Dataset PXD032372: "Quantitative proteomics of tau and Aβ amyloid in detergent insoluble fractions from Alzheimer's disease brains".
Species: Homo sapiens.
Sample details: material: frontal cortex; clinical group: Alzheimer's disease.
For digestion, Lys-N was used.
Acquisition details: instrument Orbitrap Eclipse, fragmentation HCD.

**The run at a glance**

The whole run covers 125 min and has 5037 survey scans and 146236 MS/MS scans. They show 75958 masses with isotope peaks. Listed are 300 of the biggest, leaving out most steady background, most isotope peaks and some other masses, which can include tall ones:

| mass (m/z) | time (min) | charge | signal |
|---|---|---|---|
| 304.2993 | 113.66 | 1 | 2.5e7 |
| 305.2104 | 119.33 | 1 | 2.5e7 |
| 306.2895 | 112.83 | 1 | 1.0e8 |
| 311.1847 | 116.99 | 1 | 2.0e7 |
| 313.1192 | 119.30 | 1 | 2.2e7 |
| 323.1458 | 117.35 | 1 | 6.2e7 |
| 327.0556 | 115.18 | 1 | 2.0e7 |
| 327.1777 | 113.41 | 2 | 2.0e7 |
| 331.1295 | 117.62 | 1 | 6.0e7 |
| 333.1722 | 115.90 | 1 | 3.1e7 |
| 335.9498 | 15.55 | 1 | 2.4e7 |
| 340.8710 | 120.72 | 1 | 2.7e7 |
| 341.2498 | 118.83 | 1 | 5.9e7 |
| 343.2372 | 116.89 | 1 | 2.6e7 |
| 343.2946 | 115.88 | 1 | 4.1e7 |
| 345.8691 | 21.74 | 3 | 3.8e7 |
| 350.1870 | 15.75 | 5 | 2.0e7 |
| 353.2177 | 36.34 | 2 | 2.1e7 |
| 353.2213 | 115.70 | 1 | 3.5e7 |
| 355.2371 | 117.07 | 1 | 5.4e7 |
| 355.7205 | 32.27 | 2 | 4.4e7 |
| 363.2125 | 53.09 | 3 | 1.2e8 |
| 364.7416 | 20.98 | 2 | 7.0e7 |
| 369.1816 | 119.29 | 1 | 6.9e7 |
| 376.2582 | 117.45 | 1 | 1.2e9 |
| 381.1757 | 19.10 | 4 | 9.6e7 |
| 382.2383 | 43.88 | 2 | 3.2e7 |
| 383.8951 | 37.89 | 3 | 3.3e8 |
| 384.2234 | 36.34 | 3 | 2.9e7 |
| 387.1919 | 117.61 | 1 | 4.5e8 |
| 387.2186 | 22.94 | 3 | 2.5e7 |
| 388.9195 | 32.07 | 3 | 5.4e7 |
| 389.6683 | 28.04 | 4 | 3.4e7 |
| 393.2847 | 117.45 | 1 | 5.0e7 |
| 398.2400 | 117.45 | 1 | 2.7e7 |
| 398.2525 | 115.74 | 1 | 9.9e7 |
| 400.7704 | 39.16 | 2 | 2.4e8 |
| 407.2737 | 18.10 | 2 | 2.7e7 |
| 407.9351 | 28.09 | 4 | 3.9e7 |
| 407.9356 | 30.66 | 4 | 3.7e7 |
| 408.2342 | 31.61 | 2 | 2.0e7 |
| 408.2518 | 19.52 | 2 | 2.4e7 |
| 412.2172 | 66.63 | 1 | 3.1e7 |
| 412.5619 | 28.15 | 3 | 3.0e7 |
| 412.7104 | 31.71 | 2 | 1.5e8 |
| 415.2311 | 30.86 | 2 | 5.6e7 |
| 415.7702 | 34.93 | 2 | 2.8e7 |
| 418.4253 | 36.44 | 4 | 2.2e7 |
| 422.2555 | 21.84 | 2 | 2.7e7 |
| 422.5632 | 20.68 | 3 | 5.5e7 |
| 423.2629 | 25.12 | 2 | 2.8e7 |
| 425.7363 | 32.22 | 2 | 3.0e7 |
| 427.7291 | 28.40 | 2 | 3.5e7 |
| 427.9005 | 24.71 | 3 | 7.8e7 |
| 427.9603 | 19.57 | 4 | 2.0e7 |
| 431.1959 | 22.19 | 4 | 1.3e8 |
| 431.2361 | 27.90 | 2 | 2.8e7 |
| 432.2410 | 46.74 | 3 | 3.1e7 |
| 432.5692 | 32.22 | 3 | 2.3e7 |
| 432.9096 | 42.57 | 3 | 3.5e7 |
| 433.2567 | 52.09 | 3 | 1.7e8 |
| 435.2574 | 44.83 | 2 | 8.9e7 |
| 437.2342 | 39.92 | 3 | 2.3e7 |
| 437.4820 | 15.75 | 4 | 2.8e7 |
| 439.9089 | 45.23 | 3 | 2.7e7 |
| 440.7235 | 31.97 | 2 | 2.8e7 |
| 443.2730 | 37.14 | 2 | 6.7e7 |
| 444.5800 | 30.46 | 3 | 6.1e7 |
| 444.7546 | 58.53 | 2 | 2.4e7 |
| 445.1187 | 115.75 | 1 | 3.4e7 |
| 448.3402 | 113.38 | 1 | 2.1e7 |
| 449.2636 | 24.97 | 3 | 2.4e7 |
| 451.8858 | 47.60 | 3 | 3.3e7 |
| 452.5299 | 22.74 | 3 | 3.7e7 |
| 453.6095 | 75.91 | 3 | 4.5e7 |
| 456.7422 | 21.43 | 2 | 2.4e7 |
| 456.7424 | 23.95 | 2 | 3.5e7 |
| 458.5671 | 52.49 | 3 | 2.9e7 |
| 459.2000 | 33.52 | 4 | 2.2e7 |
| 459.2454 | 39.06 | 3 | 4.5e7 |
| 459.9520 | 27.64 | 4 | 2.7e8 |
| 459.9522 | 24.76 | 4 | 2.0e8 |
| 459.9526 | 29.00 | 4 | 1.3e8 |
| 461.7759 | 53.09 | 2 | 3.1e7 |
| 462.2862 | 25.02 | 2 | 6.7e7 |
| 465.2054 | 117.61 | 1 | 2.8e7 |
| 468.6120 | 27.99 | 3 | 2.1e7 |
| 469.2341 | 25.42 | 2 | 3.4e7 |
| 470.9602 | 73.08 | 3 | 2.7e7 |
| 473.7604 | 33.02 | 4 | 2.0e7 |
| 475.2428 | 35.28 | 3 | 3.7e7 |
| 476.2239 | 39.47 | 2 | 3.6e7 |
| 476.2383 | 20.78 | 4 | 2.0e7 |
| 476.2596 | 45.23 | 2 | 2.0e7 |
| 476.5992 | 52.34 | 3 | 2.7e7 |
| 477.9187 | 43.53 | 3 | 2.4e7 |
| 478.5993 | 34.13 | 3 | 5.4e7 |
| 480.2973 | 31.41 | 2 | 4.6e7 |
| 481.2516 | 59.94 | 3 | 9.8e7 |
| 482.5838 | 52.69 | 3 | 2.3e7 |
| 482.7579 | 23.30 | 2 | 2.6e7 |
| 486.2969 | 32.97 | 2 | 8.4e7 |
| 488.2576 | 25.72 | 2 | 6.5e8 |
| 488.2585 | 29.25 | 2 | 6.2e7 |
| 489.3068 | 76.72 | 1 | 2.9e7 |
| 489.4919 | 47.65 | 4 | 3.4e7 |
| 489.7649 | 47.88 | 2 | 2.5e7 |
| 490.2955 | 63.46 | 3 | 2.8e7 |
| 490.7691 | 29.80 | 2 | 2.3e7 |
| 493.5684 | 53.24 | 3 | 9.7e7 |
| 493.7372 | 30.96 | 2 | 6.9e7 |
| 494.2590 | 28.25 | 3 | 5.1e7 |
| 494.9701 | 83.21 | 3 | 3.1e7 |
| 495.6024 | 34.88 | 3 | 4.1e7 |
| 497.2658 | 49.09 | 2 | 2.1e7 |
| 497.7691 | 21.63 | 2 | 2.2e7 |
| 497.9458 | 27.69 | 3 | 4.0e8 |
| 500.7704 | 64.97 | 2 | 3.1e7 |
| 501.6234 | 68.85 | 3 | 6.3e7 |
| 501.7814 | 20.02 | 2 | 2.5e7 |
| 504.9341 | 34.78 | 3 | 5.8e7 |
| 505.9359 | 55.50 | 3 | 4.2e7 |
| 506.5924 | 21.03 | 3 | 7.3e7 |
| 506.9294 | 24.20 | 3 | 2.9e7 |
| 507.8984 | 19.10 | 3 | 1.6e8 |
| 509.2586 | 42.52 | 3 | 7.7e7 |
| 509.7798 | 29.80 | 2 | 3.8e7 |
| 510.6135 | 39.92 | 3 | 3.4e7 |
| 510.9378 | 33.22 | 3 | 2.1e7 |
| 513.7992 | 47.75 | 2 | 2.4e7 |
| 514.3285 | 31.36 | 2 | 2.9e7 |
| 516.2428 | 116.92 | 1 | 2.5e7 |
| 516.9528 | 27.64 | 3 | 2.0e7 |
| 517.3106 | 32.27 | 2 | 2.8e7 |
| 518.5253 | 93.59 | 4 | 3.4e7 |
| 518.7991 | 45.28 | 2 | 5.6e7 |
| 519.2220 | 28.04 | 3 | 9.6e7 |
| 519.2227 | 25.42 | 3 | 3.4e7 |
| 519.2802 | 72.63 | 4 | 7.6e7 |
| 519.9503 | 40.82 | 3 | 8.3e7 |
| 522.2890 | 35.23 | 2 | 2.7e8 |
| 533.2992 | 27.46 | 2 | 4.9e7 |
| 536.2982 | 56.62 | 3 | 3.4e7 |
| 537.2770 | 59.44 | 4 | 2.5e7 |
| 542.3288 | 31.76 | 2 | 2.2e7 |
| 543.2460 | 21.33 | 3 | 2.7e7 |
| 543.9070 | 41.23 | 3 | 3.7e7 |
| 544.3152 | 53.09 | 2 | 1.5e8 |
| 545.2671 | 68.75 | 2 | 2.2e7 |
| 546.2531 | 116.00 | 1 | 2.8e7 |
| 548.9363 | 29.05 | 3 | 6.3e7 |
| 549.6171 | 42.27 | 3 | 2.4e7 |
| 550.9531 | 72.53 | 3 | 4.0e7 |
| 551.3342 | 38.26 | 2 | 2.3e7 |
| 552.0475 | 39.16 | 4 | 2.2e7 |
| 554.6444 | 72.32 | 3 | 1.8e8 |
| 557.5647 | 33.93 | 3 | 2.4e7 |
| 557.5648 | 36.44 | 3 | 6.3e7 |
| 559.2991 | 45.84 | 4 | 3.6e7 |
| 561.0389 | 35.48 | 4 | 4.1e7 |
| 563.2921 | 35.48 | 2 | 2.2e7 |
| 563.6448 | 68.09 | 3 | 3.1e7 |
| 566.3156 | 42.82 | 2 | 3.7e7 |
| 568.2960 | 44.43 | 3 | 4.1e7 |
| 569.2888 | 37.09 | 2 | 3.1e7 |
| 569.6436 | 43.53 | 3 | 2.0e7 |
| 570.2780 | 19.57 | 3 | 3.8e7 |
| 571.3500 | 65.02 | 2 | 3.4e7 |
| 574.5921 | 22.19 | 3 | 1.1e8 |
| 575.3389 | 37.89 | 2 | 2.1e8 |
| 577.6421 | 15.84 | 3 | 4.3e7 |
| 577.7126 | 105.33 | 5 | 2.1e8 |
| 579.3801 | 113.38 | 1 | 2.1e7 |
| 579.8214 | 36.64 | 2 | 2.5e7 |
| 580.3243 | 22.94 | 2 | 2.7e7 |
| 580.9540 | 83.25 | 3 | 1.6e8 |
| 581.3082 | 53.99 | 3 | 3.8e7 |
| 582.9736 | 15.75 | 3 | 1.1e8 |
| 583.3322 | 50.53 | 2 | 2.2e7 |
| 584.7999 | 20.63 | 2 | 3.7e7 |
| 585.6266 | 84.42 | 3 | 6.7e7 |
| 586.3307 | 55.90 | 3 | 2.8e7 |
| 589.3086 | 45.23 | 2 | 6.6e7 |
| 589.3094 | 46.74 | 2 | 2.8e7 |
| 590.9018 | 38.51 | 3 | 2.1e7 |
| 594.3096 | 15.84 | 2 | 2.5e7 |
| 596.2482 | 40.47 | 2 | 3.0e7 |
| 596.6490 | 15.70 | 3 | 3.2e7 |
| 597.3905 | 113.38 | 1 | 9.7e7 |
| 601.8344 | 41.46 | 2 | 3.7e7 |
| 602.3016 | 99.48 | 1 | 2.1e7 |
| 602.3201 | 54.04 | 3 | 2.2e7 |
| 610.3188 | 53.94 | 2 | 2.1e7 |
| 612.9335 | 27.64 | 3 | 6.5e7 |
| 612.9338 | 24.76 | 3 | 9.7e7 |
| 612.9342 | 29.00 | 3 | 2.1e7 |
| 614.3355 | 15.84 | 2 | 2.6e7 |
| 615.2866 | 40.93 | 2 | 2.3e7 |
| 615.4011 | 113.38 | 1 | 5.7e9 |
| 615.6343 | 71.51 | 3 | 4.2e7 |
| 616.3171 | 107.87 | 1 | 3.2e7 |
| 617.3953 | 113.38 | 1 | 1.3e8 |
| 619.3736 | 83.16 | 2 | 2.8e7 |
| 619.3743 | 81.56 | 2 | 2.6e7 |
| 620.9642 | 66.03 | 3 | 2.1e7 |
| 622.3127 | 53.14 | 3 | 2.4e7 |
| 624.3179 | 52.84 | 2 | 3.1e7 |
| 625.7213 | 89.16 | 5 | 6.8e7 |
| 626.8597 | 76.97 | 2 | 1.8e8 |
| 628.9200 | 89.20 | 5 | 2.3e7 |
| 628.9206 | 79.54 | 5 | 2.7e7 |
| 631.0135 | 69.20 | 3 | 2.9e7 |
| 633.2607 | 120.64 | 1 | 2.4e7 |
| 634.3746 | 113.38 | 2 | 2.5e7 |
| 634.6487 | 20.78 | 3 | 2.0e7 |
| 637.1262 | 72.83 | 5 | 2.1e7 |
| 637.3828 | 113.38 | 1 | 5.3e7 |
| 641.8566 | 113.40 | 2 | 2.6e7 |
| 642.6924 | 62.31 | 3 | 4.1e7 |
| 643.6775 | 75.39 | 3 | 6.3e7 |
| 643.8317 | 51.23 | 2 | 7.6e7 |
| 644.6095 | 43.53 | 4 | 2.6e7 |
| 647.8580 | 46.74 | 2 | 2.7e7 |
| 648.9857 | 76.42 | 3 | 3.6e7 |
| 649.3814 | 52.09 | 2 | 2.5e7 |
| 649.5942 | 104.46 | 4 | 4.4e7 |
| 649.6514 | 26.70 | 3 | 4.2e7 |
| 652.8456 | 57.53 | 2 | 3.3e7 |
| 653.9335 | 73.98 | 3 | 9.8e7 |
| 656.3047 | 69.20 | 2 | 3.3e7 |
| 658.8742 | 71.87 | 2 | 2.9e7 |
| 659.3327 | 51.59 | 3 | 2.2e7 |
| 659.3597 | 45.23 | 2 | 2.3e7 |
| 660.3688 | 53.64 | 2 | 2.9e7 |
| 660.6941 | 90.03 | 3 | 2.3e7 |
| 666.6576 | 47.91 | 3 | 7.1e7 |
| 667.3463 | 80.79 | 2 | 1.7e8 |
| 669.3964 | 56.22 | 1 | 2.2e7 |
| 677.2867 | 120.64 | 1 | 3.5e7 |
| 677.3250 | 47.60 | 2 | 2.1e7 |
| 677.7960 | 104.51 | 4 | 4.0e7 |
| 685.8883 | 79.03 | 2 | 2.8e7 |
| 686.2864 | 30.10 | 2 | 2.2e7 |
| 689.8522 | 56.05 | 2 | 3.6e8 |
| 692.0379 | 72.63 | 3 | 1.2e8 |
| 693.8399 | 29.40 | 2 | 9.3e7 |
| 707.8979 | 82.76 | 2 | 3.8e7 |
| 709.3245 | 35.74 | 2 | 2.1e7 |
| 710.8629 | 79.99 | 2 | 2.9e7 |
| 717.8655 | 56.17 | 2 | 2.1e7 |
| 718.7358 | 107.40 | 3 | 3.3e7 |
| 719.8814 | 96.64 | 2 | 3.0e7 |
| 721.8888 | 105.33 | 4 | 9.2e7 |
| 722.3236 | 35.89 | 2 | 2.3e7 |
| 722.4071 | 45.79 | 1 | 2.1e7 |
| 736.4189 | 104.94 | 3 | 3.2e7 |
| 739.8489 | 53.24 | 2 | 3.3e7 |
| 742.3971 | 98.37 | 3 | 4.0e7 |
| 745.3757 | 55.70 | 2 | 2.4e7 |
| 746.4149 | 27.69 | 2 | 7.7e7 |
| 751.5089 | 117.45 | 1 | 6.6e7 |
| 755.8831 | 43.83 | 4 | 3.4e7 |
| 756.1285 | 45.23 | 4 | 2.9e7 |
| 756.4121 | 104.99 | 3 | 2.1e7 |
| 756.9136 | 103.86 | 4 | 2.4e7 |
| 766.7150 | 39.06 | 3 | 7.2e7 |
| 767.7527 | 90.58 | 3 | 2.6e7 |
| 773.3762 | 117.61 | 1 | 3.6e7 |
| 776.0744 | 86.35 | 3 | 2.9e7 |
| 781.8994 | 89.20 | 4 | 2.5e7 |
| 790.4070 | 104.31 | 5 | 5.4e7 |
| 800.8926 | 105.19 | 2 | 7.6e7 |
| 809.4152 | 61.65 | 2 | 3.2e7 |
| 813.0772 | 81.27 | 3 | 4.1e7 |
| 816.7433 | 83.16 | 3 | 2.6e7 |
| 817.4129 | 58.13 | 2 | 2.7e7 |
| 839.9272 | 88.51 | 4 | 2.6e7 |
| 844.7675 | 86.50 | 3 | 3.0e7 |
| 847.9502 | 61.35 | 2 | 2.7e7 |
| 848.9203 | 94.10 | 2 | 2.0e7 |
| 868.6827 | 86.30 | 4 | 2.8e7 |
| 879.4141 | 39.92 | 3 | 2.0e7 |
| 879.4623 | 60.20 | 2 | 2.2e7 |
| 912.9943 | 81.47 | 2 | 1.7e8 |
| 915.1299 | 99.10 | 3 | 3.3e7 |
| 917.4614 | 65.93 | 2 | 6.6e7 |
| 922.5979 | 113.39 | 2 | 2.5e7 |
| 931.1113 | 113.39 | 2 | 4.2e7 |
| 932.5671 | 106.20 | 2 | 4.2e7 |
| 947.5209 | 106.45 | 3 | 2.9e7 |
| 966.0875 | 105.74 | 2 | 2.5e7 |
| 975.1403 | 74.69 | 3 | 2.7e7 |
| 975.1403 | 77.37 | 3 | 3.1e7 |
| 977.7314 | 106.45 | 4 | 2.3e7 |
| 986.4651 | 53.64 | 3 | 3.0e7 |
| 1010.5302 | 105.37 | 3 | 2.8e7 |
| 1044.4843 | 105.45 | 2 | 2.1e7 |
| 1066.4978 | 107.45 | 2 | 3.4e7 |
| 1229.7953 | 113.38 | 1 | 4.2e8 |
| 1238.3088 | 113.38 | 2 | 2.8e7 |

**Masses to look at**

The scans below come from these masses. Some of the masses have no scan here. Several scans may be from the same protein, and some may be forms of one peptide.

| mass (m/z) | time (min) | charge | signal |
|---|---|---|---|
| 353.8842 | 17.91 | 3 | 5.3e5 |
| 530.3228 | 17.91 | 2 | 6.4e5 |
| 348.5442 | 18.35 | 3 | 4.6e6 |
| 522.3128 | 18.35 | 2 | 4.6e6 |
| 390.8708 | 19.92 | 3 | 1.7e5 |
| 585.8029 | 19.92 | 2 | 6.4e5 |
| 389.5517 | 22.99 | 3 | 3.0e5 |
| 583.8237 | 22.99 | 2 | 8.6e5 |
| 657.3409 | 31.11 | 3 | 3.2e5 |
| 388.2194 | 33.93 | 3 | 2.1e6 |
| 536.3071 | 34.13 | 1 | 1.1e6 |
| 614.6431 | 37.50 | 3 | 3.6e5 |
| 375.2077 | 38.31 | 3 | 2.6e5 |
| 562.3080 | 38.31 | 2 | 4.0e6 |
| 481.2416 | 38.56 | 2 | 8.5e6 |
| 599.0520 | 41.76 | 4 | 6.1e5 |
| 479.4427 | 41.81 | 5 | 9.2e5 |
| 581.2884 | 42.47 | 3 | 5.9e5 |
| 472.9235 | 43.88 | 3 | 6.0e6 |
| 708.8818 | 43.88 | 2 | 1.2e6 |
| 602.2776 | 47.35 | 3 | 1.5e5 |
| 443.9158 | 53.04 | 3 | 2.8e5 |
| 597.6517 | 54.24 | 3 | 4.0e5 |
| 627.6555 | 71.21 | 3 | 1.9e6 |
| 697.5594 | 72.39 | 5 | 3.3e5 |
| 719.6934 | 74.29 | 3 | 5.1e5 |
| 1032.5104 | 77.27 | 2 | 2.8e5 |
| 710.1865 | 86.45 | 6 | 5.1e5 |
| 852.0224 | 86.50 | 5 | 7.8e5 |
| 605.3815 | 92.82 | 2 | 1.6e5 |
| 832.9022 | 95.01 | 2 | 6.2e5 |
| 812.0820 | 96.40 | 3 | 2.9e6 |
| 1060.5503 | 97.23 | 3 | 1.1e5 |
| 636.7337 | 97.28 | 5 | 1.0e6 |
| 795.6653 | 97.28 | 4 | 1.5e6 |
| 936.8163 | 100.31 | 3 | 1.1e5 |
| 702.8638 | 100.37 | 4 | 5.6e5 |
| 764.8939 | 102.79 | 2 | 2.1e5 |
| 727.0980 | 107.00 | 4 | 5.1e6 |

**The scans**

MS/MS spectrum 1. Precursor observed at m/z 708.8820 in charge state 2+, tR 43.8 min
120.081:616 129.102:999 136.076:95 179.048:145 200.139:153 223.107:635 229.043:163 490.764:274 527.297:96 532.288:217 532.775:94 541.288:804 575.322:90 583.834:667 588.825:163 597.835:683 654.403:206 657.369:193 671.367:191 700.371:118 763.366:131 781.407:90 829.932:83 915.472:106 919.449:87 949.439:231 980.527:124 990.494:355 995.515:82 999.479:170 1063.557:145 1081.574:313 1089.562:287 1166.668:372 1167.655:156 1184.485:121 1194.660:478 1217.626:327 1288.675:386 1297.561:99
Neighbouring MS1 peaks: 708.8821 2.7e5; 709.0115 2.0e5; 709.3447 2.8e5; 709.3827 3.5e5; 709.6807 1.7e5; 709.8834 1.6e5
Fragment ions: 120.081 [imm. F], 200.139 [b2], 223.107 [y2], 490.764 [b10 2+], 532.288 [b11-H2O 2+], 532.775 [b11-NH3 2+], 541.288 [b11 2+], 588.825 [b12-H2O 2+], 597.835 [b12 2+], 654.403 [b6], 671.367 [b13 2+], 700.371 [parent-NH3 2+], 763.366 [y8], 919.449 [y9], 980.527 [b10], 990.494 [y10], 1063.557 [b11-H2O], 1081.574 [b11], 1089.562 [y11], 1166.668 [a12], 1194.660 [b12], 1217.626 [y12], 1288.675 [y13]
Assignment: KAQVARPGGDTIFG [very strong]
From: Adenosine 5'-monophosphoramidase HINT1 (HINT1, P49773)

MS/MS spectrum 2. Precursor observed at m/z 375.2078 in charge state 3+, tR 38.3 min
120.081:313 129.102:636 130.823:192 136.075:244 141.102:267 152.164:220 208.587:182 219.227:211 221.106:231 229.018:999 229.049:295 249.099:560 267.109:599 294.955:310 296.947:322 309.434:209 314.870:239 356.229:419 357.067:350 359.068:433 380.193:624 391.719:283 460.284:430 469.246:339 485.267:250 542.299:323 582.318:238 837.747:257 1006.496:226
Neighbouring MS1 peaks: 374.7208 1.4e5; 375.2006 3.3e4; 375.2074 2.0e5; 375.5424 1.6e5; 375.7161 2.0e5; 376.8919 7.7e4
Fragment ions: 356.229 [b3], 469.246 [y4], 485.267 [b4], 542.299 [b5], 582.318 [y5]
Assignment: KINEGLEHLA [strong]
From: Gamma-soluble NSF attachment protein (NAPG, Q99747)

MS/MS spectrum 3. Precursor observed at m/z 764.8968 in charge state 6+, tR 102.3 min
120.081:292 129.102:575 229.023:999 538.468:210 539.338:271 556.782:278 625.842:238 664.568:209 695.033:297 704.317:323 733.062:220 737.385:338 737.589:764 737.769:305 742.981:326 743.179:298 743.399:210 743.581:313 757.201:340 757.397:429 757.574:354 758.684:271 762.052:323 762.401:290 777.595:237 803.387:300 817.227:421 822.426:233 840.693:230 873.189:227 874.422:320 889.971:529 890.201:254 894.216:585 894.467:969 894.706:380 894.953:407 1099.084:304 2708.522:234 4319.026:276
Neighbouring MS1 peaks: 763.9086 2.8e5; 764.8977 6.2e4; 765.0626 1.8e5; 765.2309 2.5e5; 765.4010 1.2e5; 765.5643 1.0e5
Fragment ions: none
Assignment: no peptide assigned

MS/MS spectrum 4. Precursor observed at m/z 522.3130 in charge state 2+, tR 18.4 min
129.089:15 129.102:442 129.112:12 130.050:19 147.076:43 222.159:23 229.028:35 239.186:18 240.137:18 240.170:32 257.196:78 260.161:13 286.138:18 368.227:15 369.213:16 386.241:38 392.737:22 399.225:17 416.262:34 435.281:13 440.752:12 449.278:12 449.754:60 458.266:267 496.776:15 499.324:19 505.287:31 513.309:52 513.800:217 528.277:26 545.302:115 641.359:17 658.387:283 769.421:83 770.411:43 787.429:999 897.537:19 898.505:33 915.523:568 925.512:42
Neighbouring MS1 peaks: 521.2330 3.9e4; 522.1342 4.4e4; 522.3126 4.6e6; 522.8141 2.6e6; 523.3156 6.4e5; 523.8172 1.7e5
Fragment ions: 129.112 [imm. R], 130.050 [y1-NH3], 147.076 [y1], 239.186 [b2-H2O], 240.170 [b2-NH3], 257.196 [b2], 260.161 [y2], 368.227 [b3-H2O], 369.213 [b3-NH3], 386.241 [b3], 392.737 [b6 2+], 416.262 [y3], 449.278 [b7 2+], 449.754 [y7-NH3 2+], 458.266 [y7 2+], 499.324 [b4], 513.309 [parent-H2O 2+], 513.800 [parent-NH3 2+], 528.277 [y4-NH3], 545.302 [y4], 641.359 [y5-NH3], 658.387 [y5], 769.421 [y6-H2O], 770.411 [y6-NH3], 787.429 [y6], 898.505 [y7-NH3], 915.523 [y7]
Assignment: KKEIERLQ [strong]; else KKELERLQ [very weak]
Leucine and isoleucine cannot be told apart here.
From: ATPase inhibitor, mitochondrial (ATP5IF1, Q9UII2) (or a close relative)

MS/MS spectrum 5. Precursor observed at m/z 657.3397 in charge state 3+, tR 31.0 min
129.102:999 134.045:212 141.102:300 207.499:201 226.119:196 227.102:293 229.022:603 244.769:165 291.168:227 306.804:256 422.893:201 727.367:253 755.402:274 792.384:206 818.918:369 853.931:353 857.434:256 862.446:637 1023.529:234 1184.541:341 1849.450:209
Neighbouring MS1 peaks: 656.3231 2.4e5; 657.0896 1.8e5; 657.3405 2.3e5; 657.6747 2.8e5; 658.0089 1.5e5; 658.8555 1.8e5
Fragment ions: 129.102 [b2 2+], 134.045 [y1], 853.931 [b15-NH3 2+], 862.446 [b15 2+]
Assignment: KKVVDHYENPRNVGSLD [strong]
From: Iron-sulfur cluster assembly enzyme ISCU (ISCU, Q9H1K1)

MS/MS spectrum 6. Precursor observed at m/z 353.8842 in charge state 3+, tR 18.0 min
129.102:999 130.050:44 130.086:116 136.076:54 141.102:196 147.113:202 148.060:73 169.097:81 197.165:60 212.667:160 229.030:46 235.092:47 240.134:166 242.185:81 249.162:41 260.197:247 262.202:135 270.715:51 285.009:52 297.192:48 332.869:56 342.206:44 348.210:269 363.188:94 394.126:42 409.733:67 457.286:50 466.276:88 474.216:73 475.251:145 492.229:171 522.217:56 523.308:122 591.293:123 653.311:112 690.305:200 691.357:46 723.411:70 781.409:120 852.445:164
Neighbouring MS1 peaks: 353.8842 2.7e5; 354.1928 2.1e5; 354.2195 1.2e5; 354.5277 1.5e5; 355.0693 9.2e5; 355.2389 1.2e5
Fragment ions: 130.050 [y1-H2O], 148.060 [y1], 235.092 [y2], 242.185 [b2], 348.210 [parent-NH3 3+], 363.188 [y3], 409.733 [y7 2+], 466.276 [y8 2+], 474.216 [y4-H2O], 492.229 [y4], 591.293 [y5]
Assignment: KIKVVEKSE [very strong]
From: Neurofilament heavy polypeptide (NEFH, P12036)

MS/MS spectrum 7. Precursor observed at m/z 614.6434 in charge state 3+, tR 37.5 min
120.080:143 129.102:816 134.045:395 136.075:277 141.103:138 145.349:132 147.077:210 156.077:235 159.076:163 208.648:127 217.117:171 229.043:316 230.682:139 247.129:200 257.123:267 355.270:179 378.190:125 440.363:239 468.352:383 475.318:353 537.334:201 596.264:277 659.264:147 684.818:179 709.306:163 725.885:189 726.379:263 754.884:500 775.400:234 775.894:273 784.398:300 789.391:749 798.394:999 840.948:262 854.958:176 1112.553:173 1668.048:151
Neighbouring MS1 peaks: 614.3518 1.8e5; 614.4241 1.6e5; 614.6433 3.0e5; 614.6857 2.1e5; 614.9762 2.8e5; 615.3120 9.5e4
Fragment ions: 134.045 [y1], 136.075 [imm. Y], 247.129 [y2], 726.379 [b12 2+], 754.884 [b13 2+], 789.391 [b14-H2O 2+], 798.394 [b14 2+], 854.958 [b15 2+]
Assignment: KVVDHYENPRNVGSLD [strong]
From: Iron-sulfur cluster assembly enzyme ISCU (ISCU, Q9H1K1)

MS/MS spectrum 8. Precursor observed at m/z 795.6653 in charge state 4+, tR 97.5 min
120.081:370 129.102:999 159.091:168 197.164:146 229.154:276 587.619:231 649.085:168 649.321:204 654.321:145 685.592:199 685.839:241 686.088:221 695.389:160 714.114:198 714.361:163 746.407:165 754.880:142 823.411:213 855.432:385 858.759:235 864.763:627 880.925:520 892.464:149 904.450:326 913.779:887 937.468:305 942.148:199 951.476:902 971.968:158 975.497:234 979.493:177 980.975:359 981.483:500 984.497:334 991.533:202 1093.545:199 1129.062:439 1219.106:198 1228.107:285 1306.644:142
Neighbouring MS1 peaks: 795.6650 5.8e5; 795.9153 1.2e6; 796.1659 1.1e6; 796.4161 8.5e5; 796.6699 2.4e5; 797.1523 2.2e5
Fragment ions: 120.081 [imm. F], 229.154 [y2], 587.619 [b14 3+], 654.321 [b16 3+], 695.389 [internal PTHFLV], 746.407 [b6], 754.880 [b12 2+], 823.411 [b13 2+], 864.763 [b22 3+], 880.925 [b14 2+], 913.779 [b23 3+], 937.468 [b15 2+], 951.476 [b24 3+], 971.968 [b16-H2O 2+], 980.975 [b16 2+], 981.483 [b16 2+ isotope], 984.497 [b25 3+], 1093.545 [b18 2+], 1129.062 [b19 2+], 1219.106 [b21-H2O 2+], 1228.107 [b21 2+]
Assignment: KIIFEDDRC(+57.02)LAFHDISPQAPTHFLVIP [very strong]
From: Adenosine 5'-monophosphoramidase HINT1 (HINT1, P49773)

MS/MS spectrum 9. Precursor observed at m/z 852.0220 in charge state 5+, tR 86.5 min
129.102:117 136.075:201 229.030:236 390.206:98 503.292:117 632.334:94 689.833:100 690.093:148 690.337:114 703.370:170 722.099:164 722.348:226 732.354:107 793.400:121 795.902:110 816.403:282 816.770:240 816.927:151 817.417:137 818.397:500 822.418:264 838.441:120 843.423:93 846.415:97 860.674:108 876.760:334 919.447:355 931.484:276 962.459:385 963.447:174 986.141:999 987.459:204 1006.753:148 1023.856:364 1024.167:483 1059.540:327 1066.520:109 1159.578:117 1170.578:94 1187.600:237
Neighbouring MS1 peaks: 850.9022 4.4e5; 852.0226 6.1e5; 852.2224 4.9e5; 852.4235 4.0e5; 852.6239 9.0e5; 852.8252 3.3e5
Fragment ions: 136.075 [imm. Y], 390.206 [y3], 503.292 [y4], 632.334 [y5], 703.370 [y6], 793.400 [b20 3+], 818.397 [y7], 876.760 [b22 3+], 919.447 [b23 3+], 931.484 [y8], 962.459 [b24 3+], 986.141 [b25 3+], 1059.540 [y9], 1066.520 [b27 3+], 1170.578 [y10-NH3], 1187.600 [y10]
Assignment: KDSLERQRSELEDRHQADIASYQEAIQQLDAELRNT [strong]
From: Neurofilament heavy polypeptide (NEFH, P12036)

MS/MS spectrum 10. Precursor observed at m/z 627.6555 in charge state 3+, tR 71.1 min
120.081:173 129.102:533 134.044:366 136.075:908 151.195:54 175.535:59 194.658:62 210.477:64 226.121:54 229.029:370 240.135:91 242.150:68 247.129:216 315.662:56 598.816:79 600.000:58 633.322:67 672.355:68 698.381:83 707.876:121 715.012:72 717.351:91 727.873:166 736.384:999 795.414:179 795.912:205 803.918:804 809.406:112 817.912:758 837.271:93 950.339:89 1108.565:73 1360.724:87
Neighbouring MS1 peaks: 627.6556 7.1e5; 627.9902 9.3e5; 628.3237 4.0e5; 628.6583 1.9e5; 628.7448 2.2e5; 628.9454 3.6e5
Fragment ions: 120.081 [imm. F], 134.044 [y1], 136.075 [imm. Y], 240.135 [b2-H2O], 242.150 [internal QL], 247.129 [y2], 598.816 [b10 2+], 672.355 [b11 2+], 698.381 [b6], 707.876 [b12 2+], 727.873 [b13-NH3 2+], 736.384 [b13 2+], 809.406 [b14-NH3 2+], 817.912 [b14 2+]
Assignment: KEQLQALNDRFAGYID [strong]
From: Neurofilament heavy polypeptide (NEFH, P12036)

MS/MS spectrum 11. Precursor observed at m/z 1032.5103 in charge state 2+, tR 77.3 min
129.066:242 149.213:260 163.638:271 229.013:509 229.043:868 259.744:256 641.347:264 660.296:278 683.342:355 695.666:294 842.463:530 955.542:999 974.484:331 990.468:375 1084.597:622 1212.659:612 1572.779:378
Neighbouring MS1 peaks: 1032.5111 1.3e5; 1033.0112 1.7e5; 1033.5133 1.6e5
Fragment ions: 842.463 [b7], 955.542 [b8], 1084.597 [b9], 1212.659 [b10], 1572.779 [b13]
Assignment: KELETQLLEQC(+57.02)TVDTSVA [strong]
From: Actin-related protein 10 (ACTR10, Q9NZ32)

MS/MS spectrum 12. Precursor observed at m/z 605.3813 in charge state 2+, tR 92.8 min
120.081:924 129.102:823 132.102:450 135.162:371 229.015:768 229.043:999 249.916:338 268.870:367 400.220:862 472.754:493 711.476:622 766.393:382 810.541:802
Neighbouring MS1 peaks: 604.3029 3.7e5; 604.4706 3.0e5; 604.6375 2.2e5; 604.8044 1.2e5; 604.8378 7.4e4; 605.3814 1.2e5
Fragment ions: 132.102 [y1], 400.220 [y5], 711.476 [b7], 810.541 [b8]
Assignment: KLGLSLVVPGGGI [strong]
From: Gamma-soluble NSF attachment protein (NAPG, Q99747)

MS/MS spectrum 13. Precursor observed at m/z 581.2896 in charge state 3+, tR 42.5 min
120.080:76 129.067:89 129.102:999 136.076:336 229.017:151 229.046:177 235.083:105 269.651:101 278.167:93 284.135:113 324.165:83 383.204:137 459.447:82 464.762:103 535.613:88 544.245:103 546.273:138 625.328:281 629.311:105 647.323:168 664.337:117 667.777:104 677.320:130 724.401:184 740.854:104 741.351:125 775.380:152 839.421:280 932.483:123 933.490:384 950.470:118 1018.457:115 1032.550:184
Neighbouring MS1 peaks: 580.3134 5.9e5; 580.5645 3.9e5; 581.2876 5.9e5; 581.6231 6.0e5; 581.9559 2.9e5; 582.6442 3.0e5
Fragment ions: 129.067 [y1-H2O], 324.165 [b6 2+], 383.204 [y3], 546.273 [b5], 625.328 [y5], 629.311 [b6-H2O], 647.323 [b6], 724.401 [y6], 775.380 [b7], 839.421 [y7], 950.470 [y8-NH3], 1018.457 [b9]
Assignment: KIGSC(+57.02)TQQDVELHVQ [very strong]
From: Aspartate--tRNA ligase, cytoplasmic (DARS1, P14868)

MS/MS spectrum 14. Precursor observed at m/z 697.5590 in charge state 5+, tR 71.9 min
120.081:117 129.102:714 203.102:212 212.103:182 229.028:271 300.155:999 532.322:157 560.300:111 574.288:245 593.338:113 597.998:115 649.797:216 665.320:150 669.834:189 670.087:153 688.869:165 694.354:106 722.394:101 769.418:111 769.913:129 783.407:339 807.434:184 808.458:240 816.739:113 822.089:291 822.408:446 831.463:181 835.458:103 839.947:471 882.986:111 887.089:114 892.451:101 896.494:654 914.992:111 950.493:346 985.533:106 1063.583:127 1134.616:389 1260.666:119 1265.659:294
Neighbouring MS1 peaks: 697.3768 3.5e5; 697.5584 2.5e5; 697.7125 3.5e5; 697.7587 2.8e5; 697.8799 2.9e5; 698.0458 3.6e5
Fragment ions: 593.338 [y5], 688.869 [y12-NH3 2+], 722.394 [y6], 835.458 [y7], 950.493 [y8], 1063.583 [y9], 1134.616 [y10], 1265.659 [y11]
Assignment: KWEMAAQLREYQDLLN(+0.98)VKMALDIEIAAYR selected as M+1 [weak]; else KWEMAAQ(+0.98)LREYQDLLNVKMALDIEIAAYR selected as M+1 [very weak]; else KWEMAAQLREYQ(+0.98)DLLNVKMALDIEIAAYR selected as M+1 [very weak]; else KWEMAAQLREYQDLLNVKMALDIEIAAYR selected as M+2 [very weak]
Either deamidation, or the instrument picked a heavier isotope.
From: Neurofilament heavy polypeptide (NEFH, P12036)

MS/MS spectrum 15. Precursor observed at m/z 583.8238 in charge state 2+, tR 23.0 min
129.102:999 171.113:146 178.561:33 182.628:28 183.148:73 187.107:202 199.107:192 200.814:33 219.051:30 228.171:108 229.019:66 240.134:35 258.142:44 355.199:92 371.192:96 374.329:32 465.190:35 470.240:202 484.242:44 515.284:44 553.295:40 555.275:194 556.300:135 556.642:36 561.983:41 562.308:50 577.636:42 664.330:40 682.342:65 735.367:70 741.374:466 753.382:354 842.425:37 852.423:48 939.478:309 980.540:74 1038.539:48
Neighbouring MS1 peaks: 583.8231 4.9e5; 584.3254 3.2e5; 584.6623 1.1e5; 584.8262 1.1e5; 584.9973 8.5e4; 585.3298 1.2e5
Fragment ions: 187.107 [y2], 228.171 [b2], 240.134 [y3-H2O], 258.142 [y3], 355.199 [internal PEK], 371.192 [y7 2+], 470.240 [y9 2+], 484.242 [internal PEKE], 515.284 [y5], 553.295 [internal PTPEK], 555.275 [internal PEKEA], 682.342 [internal PTPEKE], 741.374 [y7], 842.425 [y8], 939.478 [y9], 980.540 [b9], 1038.539 [y10]
Assignment: KVPTPEKEAPA [very strong]
From: Neurofilament heavy polypeptide (NEFH, P12036)

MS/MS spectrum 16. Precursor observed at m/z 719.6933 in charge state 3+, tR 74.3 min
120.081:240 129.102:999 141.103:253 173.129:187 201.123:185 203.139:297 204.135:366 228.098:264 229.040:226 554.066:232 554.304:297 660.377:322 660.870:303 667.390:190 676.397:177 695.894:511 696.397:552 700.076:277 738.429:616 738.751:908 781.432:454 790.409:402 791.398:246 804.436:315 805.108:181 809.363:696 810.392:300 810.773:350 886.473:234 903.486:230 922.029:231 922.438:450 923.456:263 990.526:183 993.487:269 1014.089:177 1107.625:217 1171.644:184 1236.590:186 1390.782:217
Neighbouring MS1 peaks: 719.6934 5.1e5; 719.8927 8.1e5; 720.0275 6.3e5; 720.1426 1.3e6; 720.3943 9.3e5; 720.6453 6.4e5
Fragment ions: 120.081 [imm. F], 204.135 [y2], 790.409 [y7], 809.363 [b8], 886.473 [y8-NH3], 903.486 [y8], 922.438 [b9], 990.526 [y9], 993.487 [b10]
Assignment: KTFGC(+57.02)GSAIASSSLATEWVKG [strong]
From: Iron-sulfur cluster assembly enzyme ISCU (ISCU, Q9H1K1)

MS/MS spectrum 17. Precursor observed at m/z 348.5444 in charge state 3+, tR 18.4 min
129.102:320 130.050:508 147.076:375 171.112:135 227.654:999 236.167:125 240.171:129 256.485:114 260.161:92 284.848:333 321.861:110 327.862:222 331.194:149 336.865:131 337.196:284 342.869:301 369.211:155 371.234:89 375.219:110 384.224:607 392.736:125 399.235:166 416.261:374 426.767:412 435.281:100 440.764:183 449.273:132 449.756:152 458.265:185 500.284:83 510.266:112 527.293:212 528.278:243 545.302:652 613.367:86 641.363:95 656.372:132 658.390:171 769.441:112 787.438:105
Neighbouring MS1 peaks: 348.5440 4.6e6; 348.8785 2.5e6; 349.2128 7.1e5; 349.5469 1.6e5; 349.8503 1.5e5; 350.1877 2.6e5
Same neutral mass as scan 4, at another charge and at about the same time. Recurring here: that scan's b6 2+, b7 2+, y1, y2, y3, y4, y5 and y7 2+.
Fragment ions: 129.102 [b2 2+], 130.050 [y1-NH3], 147.076 [y1], 240.171 [b2-NH3], 260.161 [y2], 342.869 [parent-NH3 3+], 369.211 [b3-NH3], 384.224 [b6-NH3 2+], 392.736 [b6 2+], 399.235 [y3-NH3], 416.261 [y3], 440.764 [b7-NH3 2+], 449.273 [b7 2+], 449.756 [y7-NH3 2+], 458.265 [y7 2+], 527.293 [y4-H2O], 528.278 [y4-NH3], 545.302 [y4], 641.363 [y5-NH3], 658.390 [y5]
Assignment: KKEIERLQ [strong]; else KKELERLQ [very weak]
Leucine and isoleucine cannot be told apart here.
From: ATPase inhibitor, mitochondrial (ATP5IF1, Q9UII2) (or a close relative)

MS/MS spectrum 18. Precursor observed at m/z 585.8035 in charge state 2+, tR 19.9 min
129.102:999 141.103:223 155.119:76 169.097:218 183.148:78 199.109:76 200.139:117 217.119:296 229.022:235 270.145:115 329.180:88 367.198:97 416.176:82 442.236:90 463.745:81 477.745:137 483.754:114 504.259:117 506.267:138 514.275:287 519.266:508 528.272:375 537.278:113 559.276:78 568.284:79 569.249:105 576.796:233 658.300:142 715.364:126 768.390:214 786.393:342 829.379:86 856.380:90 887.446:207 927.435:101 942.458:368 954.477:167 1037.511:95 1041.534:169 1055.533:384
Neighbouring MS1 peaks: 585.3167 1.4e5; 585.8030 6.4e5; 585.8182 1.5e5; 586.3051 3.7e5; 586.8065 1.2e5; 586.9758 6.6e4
Fragment ions: 141.103 [internal AP-CO], 169.097 [internal AP], 199.109 [y2-H2O], 200.139 [b2], 217.119 [y2], 270.145 [y3-H2O], 329.180 [b3], 367.198 [y4-H2O], 442.236 [b8 2+], 477.745 [b9 2+], 519.266 [b10-H2O 2+], 528.272 [b10 2+], 569.249 [b5-H2O], 576.796 [parent-H2O 2+], 715.364 [b6], 768.390 [b7-H2O], 786.393 [b7], 954.477 [b9], 1037.511 [b10-H2O], 1055.533 [b10]
Assignment: KAEEEKAPATP [very strong]
From: Neurofilament heavy polypeptide (NEFH, P12036)

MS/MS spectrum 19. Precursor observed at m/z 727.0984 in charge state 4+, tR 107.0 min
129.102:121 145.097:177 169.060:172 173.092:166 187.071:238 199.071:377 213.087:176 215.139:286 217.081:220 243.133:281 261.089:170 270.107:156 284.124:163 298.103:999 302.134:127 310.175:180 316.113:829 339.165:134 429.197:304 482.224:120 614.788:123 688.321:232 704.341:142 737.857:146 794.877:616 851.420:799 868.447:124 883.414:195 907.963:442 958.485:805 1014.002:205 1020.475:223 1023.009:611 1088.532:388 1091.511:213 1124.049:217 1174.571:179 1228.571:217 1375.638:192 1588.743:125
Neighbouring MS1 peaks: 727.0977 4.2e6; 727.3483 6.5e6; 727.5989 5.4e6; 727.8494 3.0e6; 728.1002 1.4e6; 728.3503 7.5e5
Fragment ions: 145.097 [internal TA-CO], 169.060 [b2-H2O], 173.092 [internal TA], 187.071 [b2], 199.071 [internal SE-H2O], 215.139 [internal TL], 217.081 [internal SE], 243.133 [internal EL], 261.089 [internal ME], 284.124 [internal ETA-H2O], 298.103 [b3-H2O], 302.134 [internal ETA], 310.175 [y2], 316.113 [b3], 429.197 [b4], 482.224 [y4], 614.788 [y11 2+], 688.321 [y12 2+], 737.857 [y13 2+], 794.877 [y14 2+], 851.420 [y15 2+], 883.414 [y8], 907.963 [y16 2+], 958.485 [y17 2+], 1014.002 [y18-H2O 2+], 1020.475 [y9], 1023.009 [y18 2+], 1088.532 [y19 2+], 1091.511 [y10], 1124.049 [y20 2+], 1174.571 [y21 2+], 1228.571 [y11], 1375.638 [y12], 1588.743 [y14]
Assignment: (+42.01)-GSELETAMETLINVFHAHSGKEGDKY [very strong]
From: Protein S100-A1 (S100A1, P23297)

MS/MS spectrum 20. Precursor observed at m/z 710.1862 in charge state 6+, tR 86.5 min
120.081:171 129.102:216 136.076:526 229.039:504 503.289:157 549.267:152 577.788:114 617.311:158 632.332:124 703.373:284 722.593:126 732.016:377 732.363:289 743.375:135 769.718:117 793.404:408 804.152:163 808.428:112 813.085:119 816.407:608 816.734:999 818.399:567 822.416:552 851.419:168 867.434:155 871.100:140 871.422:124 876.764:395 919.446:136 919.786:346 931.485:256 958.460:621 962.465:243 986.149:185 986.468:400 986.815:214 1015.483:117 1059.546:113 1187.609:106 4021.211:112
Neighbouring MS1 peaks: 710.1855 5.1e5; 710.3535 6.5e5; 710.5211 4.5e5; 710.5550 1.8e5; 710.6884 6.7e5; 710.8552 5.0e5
Same neutral mass as scan 9, in a different charge state and at about the same time. Recurring here: that scan's b25 3+, y4, y5, y6, y7, y8, y9 and y10.
Fragment ions: 136.076 [imm. Y], 503.289 [y4], 632.332 [y5], 703.373 [y6], 732.016 [b18 3+], 769.718 [b19 3+], 793.404 [b20 3+], 818.399 [y7], 822.416 [b21 3+], 876.764 [b22 3+], 919.446 [b23 3+], 919.786 [b23 3+ isotope], 931.485 [y8], 962.465 [b24 3+], 986.149 [b25 3+], 1059.546 [y9], 1187.609 [y10]
Assignment: KDSLERQRSELEDRHQADIASYQEAIQQLDAELRNT [strong]
From: Neurofilament heavy polypeptide (NEFH, P12036)

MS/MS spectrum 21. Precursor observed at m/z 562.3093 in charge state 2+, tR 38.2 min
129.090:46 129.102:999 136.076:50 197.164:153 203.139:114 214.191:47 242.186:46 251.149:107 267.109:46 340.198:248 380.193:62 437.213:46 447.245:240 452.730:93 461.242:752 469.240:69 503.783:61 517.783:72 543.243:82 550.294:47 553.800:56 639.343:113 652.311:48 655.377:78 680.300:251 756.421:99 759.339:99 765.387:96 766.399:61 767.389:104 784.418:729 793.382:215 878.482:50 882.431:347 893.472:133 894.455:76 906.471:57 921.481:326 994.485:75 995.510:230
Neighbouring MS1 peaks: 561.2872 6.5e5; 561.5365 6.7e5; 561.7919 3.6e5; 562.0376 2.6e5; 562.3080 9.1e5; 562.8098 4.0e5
Fragment ions: 203.139 [y2], 214.191 [a2], 242.186 [b2], 251.149 [internal HL], 267.109 [internal EH], 340.198 [y3], 380.193 [internal LEH], 437.213 [internal GLEH], 452.730 [b8-NH3 2+], 461.242 [b8 2+], 469.240 [y4], 517.783 [b9 2+], 553.800 [parent-NH3 2+], 639.343 [y6], 655.377 [b6], 756.421 [a7], 767.389 [b7-NH3], 784.418 [b7], 882.431 [y8], 921.481 [b8], 995.510 [y9]
Assignment: KINEGLEHLA [very strong]
From: Gamma-soluble NSF attachment protein (NAPG, Q99747)

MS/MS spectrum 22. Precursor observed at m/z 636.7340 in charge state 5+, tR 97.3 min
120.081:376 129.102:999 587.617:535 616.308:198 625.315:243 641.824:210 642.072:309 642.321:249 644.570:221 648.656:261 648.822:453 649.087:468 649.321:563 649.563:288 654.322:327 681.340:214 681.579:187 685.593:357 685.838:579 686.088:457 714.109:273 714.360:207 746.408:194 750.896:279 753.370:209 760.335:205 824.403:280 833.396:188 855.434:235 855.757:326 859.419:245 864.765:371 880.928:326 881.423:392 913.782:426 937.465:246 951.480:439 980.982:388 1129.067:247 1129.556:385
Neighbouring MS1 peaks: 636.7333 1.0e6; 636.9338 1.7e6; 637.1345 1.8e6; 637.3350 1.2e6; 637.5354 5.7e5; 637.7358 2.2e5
The same neutral mass as scan 8, at another charge and at about the same time. Recurring here: that scan's b14 3+, b15 2+, b16 2+, b16 3+, b19 2+, b22 3+, b23 3+ and b24 3+.
Fragment ions: 120.081 [imm. F], 587.617 [b14 3+], 625.315 [b15 3+], 654.322 [b16 3+], 681.340 [b11 2+], 746.408 [b6], 864.765 [b22 3+], 880.928 [b14 2+], 881.423 [b14 2+ isotope], 913.782 [b23 3+], 937.465 [b15 2+], 951.480 [b24 3+], 980.982 [b16 2+], 1129.067 [b19 2+]
Assignment: KIIFEDDRC(+57.02)LAFHDISPQAPTHFLVIP [strong]
From: Adenosine 5'-monophosphoramidase HINT1 (HINT1, P49773)

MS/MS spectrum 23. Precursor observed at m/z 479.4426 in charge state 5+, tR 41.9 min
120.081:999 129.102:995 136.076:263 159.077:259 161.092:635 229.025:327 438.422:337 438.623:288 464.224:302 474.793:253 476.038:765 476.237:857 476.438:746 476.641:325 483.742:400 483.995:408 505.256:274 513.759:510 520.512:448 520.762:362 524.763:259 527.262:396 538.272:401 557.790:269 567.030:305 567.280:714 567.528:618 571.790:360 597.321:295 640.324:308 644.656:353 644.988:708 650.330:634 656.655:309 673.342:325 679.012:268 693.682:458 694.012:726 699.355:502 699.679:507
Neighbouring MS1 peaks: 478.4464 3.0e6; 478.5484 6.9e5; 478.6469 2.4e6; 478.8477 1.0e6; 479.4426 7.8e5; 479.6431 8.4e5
Fragment ions: 120.081 [imm. F], 161.092 [y2], 464.224 [b8-NH3 2+], 476.038 [parent-NH3 5+], 476.237 [parent-NH3 5+ isotope], 476.438 [parent-NH3 5+ 2nd isotope], 476.641 [parent-NH3 5+ 3rd isotope], 513.759 [b9-NH3 2+], 557.790 [b10 2+], 571.790 [y10 2+], 640.324 [y11 2+], 650.330 [b17 3+], 693.682 [y18 3+], 694.012 [y18 3+ isotope], 699.355 [b18 3+]
Assignment: KDAC(+57.02)LREAVAHENNRALFHAA [strong]
From: Gamma-soluble NSF attachment protein (NAPG, Q99747)

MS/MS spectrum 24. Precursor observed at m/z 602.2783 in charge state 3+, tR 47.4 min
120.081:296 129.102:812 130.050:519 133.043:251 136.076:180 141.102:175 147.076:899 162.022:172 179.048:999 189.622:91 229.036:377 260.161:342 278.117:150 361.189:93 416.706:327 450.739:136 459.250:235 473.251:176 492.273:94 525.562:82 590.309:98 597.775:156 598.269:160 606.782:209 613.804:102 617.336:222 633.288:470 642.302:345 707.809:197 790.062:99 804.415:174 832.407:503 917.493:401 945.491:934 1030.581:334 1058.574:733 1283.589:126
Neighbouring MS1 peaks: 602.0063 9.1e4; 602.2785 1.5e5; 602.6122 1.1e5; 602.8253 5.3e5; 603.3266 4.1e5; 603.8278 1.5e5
Fragment ions: 133.043 [imm. C(cam)], 179.048 [y1], 278.117 [y2], 597.775 [b11-H2O 2+], 598.269 [b11-NH3 2+], 606.782 [b11 2+], 633.288 [b12-H2O 2+], 642.302 [b12 2+], 707.809 [b13 2+], 1283.589 [b12]
Assignment: KSSEHINEGETAMLVC(+57.02) [strong]
From: Basigin (BSG, P35613)

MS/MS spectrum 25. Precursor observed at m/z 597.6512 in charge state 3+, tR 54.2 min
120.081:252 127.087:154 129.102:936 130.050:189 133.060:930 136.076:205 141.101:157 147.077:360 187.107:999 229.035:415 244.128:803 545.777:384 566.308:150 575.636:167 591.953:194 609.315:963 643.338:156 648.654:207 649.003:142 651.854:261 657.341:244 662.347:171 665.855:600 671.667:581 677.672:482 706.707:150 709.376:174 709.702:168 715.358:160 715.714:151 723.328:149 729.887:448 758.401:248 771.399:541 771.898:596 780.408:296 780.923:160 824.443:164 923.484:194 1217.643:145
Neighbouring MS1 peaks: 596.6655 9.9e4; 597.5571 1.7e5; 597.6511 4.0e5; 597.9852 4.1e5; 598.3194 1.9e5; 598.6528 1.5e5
Fragment ions: 120.081 [imm. F], 133.060 [y1], 141.101 [b3-H2O 2+], 609.315 [b10 2+], 657.341 [b11-NH3 2+], 665.855 [b11 2+], 729.887 [b12 2+], 771.399 [b13-H2O 2+], 771.898 [b13-NH3 2+], 780.408 [b13 2+]
Assignment: KGLQERFQTEIQTVN [strong]
From: Aspartate--tRNA ligase, cytoplasmic (DARS1, P14868)

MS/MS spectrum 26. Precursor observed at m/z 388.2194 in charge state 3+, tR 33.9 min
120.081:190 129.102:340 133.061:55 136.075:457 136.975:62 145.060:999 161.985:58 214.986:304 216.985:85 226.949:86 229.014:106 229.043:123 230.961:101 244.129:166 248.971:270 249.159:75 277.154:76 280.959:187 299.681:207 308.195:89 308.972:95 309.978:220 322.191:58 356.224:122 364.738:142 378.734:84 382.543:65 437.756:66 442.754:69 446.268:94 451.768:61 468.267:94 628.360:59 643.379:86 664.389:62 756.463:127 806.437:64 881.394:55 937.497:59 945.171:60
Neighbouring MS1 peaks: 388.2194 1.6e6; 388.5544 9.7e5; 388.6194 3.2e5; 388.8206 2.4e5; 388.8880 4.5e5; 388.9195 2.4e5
Fragment ions: none
Assignment: none found

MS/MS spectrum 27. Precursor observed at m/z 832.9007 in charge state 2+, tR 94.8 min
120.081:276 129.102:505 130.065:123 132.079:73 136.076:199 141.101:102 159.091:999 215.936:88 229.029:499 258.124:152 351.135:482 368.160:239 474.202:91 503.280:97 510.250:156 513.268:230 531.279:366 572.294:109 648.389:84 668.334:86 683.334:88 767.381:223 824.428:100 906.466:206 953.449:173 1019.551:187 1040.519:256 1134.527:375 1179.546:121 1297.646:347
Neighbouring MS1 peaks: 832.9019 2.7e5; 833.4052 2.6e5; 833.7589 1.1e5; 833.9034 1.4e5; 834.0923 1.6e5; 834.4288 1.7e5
Fragment ions: 136.076 [imm. Y], 159.091 [imm. W], 258.124 [internal WA], 368.160 [y2], 474.202 [internal TDWA], 503.280 [a5], 513.268 [b5-H2O], 531.279 [b5], 1040.519 [b10], 1134.527 [y9], 1297.646 [b12]
Assignment: KSESVPPVTDWAWY [weak]
From: Basigin (BSG, P35613), if the peptide is right

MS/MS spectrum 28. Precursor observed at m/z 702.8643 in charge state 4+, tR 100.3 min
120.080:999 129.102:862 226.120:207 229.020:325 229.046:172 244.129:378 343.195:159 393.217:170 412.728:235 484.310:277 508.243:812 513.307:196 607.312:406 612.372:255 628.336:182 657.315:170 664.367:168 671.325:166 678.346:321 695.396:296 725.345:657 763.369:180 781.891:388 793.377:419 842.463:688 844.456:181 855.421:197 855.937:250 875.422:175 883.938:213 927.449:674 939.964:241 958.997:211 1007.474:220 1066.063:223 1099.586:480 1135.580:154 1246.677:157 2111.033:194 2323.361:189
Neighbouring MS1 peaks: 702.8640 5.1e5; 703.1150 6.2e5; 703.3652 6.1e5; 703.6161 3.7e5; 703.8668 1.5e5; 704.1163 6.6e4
Fragment ions: 120.080 [imm. F], 244.129 [internal KD], 343.195 [internal LQT], 393.217 [y3], 412.728 [b7-H2O 2+], 484.310 [b4], 508.243 [y4], 607.312 [y5], 612.372 [b5], 678.346 [y6], 695.396 [b6-H2O], 725.345 [y13 2+], 781.891 [y14 2+], 793.377 [y7], 842.463 [b7], 855.421 [y15 2+], 875.422 [y8-NH3], 883.938 [y16 2+], 927.449 [y17 2+], 958.997 [b17 2+], 1007.474 [y9], 1066.063 [b19 2+], 1099.586 [b10], 1135.580 [y10], 1246.677 [b11]
Assignment: KELLQTELSGFLDAQKDVDAVDKVM(+15.99) [very strong]
From: Protein S100-A1 (S100A1, P23297)

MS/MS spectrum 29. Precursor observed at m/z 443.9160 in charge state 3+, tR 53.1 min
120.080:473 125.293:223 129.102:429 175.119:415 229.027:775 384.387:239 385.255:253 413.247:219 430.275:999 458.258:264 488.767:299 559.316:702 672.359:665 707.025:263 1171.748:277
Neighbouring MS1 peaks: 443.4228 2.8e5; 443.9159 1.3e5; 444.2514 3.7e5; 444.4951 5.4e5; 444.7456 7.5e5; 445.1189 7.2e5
Fragment ions: 175.119 [y1], 413.247 [y4-NH3], 430.275 [y4], 458.258 [b4], 559.316 [y5], 672.359 [b6]
Assignment: KESIVDVEGVVR [strong]
From: Aspartate--tRNA ligase, cytoplasmic (DARS1, P14868)

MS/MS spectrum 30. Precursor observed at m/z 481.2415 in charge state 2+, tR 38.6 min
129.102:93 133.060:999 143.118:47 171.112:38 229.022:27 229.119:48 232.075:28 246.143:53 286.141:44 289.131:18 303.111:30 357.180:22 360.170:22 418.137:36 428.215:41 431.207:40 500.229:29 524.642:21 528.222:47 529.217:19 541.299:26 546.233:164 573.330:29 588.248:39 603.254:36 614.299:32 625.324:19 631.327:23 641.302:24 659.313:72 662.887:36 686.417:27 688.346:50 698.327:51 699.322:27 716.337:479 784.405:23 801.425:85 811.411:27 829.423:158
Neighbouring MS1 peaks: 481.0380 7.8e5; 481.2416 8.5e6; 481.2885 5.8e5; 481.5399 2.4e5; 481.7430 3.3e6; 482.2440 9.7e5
Fragment ions: 133.060 [y1], 143.118 [internal LG-CO], 171.112 [internal LG], 229.119 [y2-NH3], 232.075 [internal C(+57.02)A], 246.143 [y2], 286.141 [y3-NH3], 289.131 [b2], 303.111 [internal C(+57.02)AA], 360.170 [b3], 418.137 [internal C(+57.02)AAD], 431.207 [b4], 528.222 [b5-H2O], 546.233 [b5], 641.302 [b6-H2O], 659.313 [b6], 688.346 [a7], 698.327 [b7-H2O], 699.322 [b7-NH3], 716.337 [b7], 801.425 [a8], 811.411 [b8-H2O], 829.423 [b8]
Assignment: KC(+57.02)AADLGLN [very strong]
From: Adenosine 5'-monophosphoramidase HINT1 (HINT1, P49773)

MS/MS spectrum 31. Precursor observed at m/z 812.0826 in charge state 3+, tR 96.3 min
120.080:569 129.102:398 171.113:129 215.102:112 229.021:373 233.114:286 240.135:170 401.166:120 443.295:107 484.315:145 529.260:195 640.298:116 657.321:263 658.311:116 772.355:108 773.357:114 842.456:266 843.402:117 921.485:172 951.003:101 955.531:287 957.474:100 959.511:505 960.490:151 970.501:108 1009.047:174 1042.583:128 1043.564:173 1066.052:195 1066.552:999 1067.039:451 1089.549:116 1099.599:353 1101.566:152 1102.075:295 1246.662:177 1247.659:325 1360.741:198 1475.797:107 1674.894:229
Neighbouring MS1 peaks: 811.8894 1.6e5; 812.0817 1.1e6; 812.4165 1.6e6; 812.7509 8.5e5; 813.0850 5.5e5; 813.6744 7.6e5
Compared with scan 28, this peptide measures about 374.20 Da lighter. Recurring here: scan 28's b4, b7, b10, b11 and b19 2+. Shifted by that mass: that scan's y5 to 233.114 (y2 here).
Fragment ions: 120.080 [imm. F], 215.102 [y2-H2O], 233.114 [y2], 240.135 [b2-H2O], 401.166 [y4-H2O], 484.315 [b4], 842.456 [b7], 955.531 [b8], 1042.583 [b9], 1066.052 [b19 2+], 1099.599 [b10], 1101.566 [b20 2+], 1102.075 [b20 2+ isotope], 1246.662 [b11]
Assignment: KELLQTELSGFLDAQKDVDAVD [strong]
From: Protein S100-A1 (S100A1, P23297)

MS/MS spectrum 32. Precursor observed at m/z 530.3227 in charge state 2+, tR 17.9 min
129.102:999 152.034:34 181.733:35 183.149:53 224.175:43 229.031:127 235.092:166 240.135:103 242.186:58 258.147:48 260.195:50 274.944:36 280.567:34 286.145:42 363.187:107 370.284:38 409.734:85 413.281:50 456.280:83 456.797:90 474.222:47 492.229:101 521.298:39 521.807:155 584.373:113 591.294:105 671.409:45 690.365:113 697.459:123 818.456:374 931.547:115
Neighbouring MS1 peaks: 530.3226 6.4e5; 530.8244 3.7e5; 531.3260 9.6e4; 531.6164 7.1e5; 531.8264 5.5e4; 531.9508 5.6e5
The same neutral mass as scan 6, in a different charge state and at about the same time. Recurring here: scan 6's b2, y2, y3, y4, y5 and y7 2+.
Fragment ions: 224.175 [b2-H2O], 235.092 [y2], 240.135 [internal EK-H2O], 242.186 [b2], 258.147 [internal EK], 363.187 [y3], 370.284 [b3], 409.734 [y7 2+], 413.281 [b7 2+], 456.280 [internal KVVE], 456.797 [b8 2+], 474.222 [y4-H2O], 492.229 [y4], 521.807 [parent-NH3 2+], 591.294 [y5], 690.365 [y6], 697.459 [b6], 818.456 [y7], 931.547 [y8]
Assignment: KIKVVEKSE [very strong]
From: Neurofilament heavy polypeptide (NEFH, P12036)

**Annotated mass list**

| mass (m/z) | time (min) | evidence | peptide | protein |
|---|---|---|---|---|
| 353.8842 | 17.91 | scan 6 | KIKVVEKSE | NEFH |
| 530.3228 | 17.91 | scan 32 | KIKVVEKSE | NEFH |
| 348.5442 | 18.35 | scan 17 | KKEIERLQ | ATP5IF1 (or a close relative) |
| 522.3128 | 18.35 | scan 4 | KKEIERLQ | ATP5IF1 (or a close relative) |
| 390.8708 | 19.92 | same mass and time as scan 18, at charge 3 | KAEEEKAPATP | NEFH |
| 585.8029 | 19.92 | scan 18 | KAEEEKAPATP | NEFH |
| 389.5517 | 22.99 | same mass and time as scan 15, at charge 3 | KVPTPEKEAPA | NEFH |
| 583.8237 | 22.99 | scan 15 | KVPTPEKEAPA | NEFH |
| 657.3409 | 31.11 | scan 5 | KKVVDHYENPRNVGSLD | ISCU |
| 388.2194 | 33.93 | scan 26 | no label | - |
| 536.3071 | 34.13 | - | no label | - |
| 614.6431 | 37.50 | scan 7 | KVVDHYENPRNVGSLD | ISCU |
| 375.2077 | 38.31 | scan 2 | KINEGLEHLA | NAPG |
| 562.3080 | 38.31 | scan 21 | KINEGLEHLA | NAPG |
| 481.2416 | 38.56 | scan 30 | KC(+57.02)AADLGLN | HINT1 |
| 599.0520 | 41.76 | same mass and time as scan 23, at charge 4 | KDAC(+57.02)LREAVAHENNRALFHAA | NAPG |
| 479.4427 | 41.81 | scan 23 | KDAC(+57.02)LREAVAHENNRALFHAA | NAPG |
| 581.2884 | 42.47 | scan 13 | KIGSC(+57.02)TQQDVELHVQ | DARS1 |
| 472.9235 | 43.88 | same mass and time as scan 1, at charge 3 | KAQVARPGGDTIFG | HINT1 |
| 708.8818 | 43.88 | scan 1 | KAQVARPGGDTIFG | HINT1 |
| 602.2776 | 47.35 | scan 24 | KSSEHINEGETAMLVC(+57.02) | BSG |
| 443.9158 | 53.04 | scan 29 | KESIVDVEGVVR | DARS1 |
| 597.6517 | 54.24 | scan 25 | KGLQERFQTEIQTVN | DARS1 |
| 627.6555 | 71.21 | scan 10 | KEQLQALNDRFAGYID | NEFH |
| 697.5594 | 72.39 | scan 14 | KWEMAAQLREYQDLLN(+0.98)VKMALDIEIAAYR selected as M+1 (uncertain) | NEFH |
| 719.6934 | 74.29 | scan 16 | KTFGC(+57.02)GSAIASSSLATEWVKG | ISCU |
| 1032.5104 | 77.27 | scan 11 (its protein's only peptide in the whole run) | KELETQLLEQC(+57.02)TVDTSVA | ACTR10 (rests on one peptide) |
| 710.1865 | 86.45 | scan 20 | KDSLERQRSELEDRHQADIASYQEAIQQLDAELRNT | NEFH |
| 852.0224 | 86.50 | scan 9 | KDSLERQRSELEDRHQADIASYQEAIQQLDAELRNT | NEFH |
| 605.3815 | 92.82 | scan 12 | KLGLSLVVPGGGI | NAPG |
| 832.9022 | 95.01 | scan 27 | KSESVPPVTDWAWY (uncertain) | BSG, if the peptide is right |
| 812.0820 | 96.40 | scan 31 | KELLQTELSGFLDAQKDVDAVD | S100A1 |
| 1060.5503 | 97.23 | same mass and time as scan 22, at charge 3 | KIIFEDDRC(+57.02)LAFHDISPQAPTHFLVIP | HINT1 |
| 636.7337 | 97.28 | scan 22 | KIIFEDDRC(+57.02)LAFHDISPQAPTHFLVIP | HINT1 |
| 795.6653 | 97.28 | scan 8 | KIIFEDDRC(+57.02)LAFHDISPQAPTHFLVIP | HINT1 |
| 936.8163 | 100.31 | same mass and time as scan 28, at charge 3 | KELLQTELSGFLDAQKDVDAVDKVM(+15.99) | S100A1 |
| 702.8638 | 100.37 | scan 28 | KELLQTELSGFLDAQKDVDAVDKVM(+15.99) | S100A1 |
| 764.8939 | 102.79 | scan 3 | no label | - |
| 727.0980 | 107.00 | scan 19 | (+42.01)-GSELETAMETLINVFHAHSGKEGDKY | S100A1 |

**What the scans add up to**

- Scans 1, 8, 22 and 30: 3 peptides of Adenosine 5'-monophosphoramidase HINT1 (HINT1, P49773). These scans cover residues 7-20, 30-56 and 83-91 of its 126 residues.
- Scans 2, 12, 21 and 23: 3 peptides of Gamma-soluble NSF attachment protein (NAPG, Q99747). These scans cover residues 5-14, 55-75 and 268-280 of its 312 residues.
- Scans 5, 7 and 16: 3 peptides of Iron-sulfur cluster assembly enzyme ISCU (ISCU, Q9H1K1). These scans cover residues 37-53 and 91-111 of its 167 residues.
- Scans 6, 9, 10, 14, 15, 18, 20 and 32: 6 peptides of Neurofilament heavy polypeptide (NEFH, P12036). These scans cover residues 98-113, 339-403, 443-451, 841-851 and 902-912 of its 1020 residues.
- Scans 13, 25 and 29: 3 peptides of Aspartate--tRNA ligase, cytoplasmic (DARS1, P14868). These scans cover residues 110-121, 126-140 and 315-329 of its 501 residues.
- Scans 19, 28 and 31: 3 peptides of Protein S100-A1 (S100A1, P23297). These scans cover residues 2-27 and 35-59 of its 94 residues.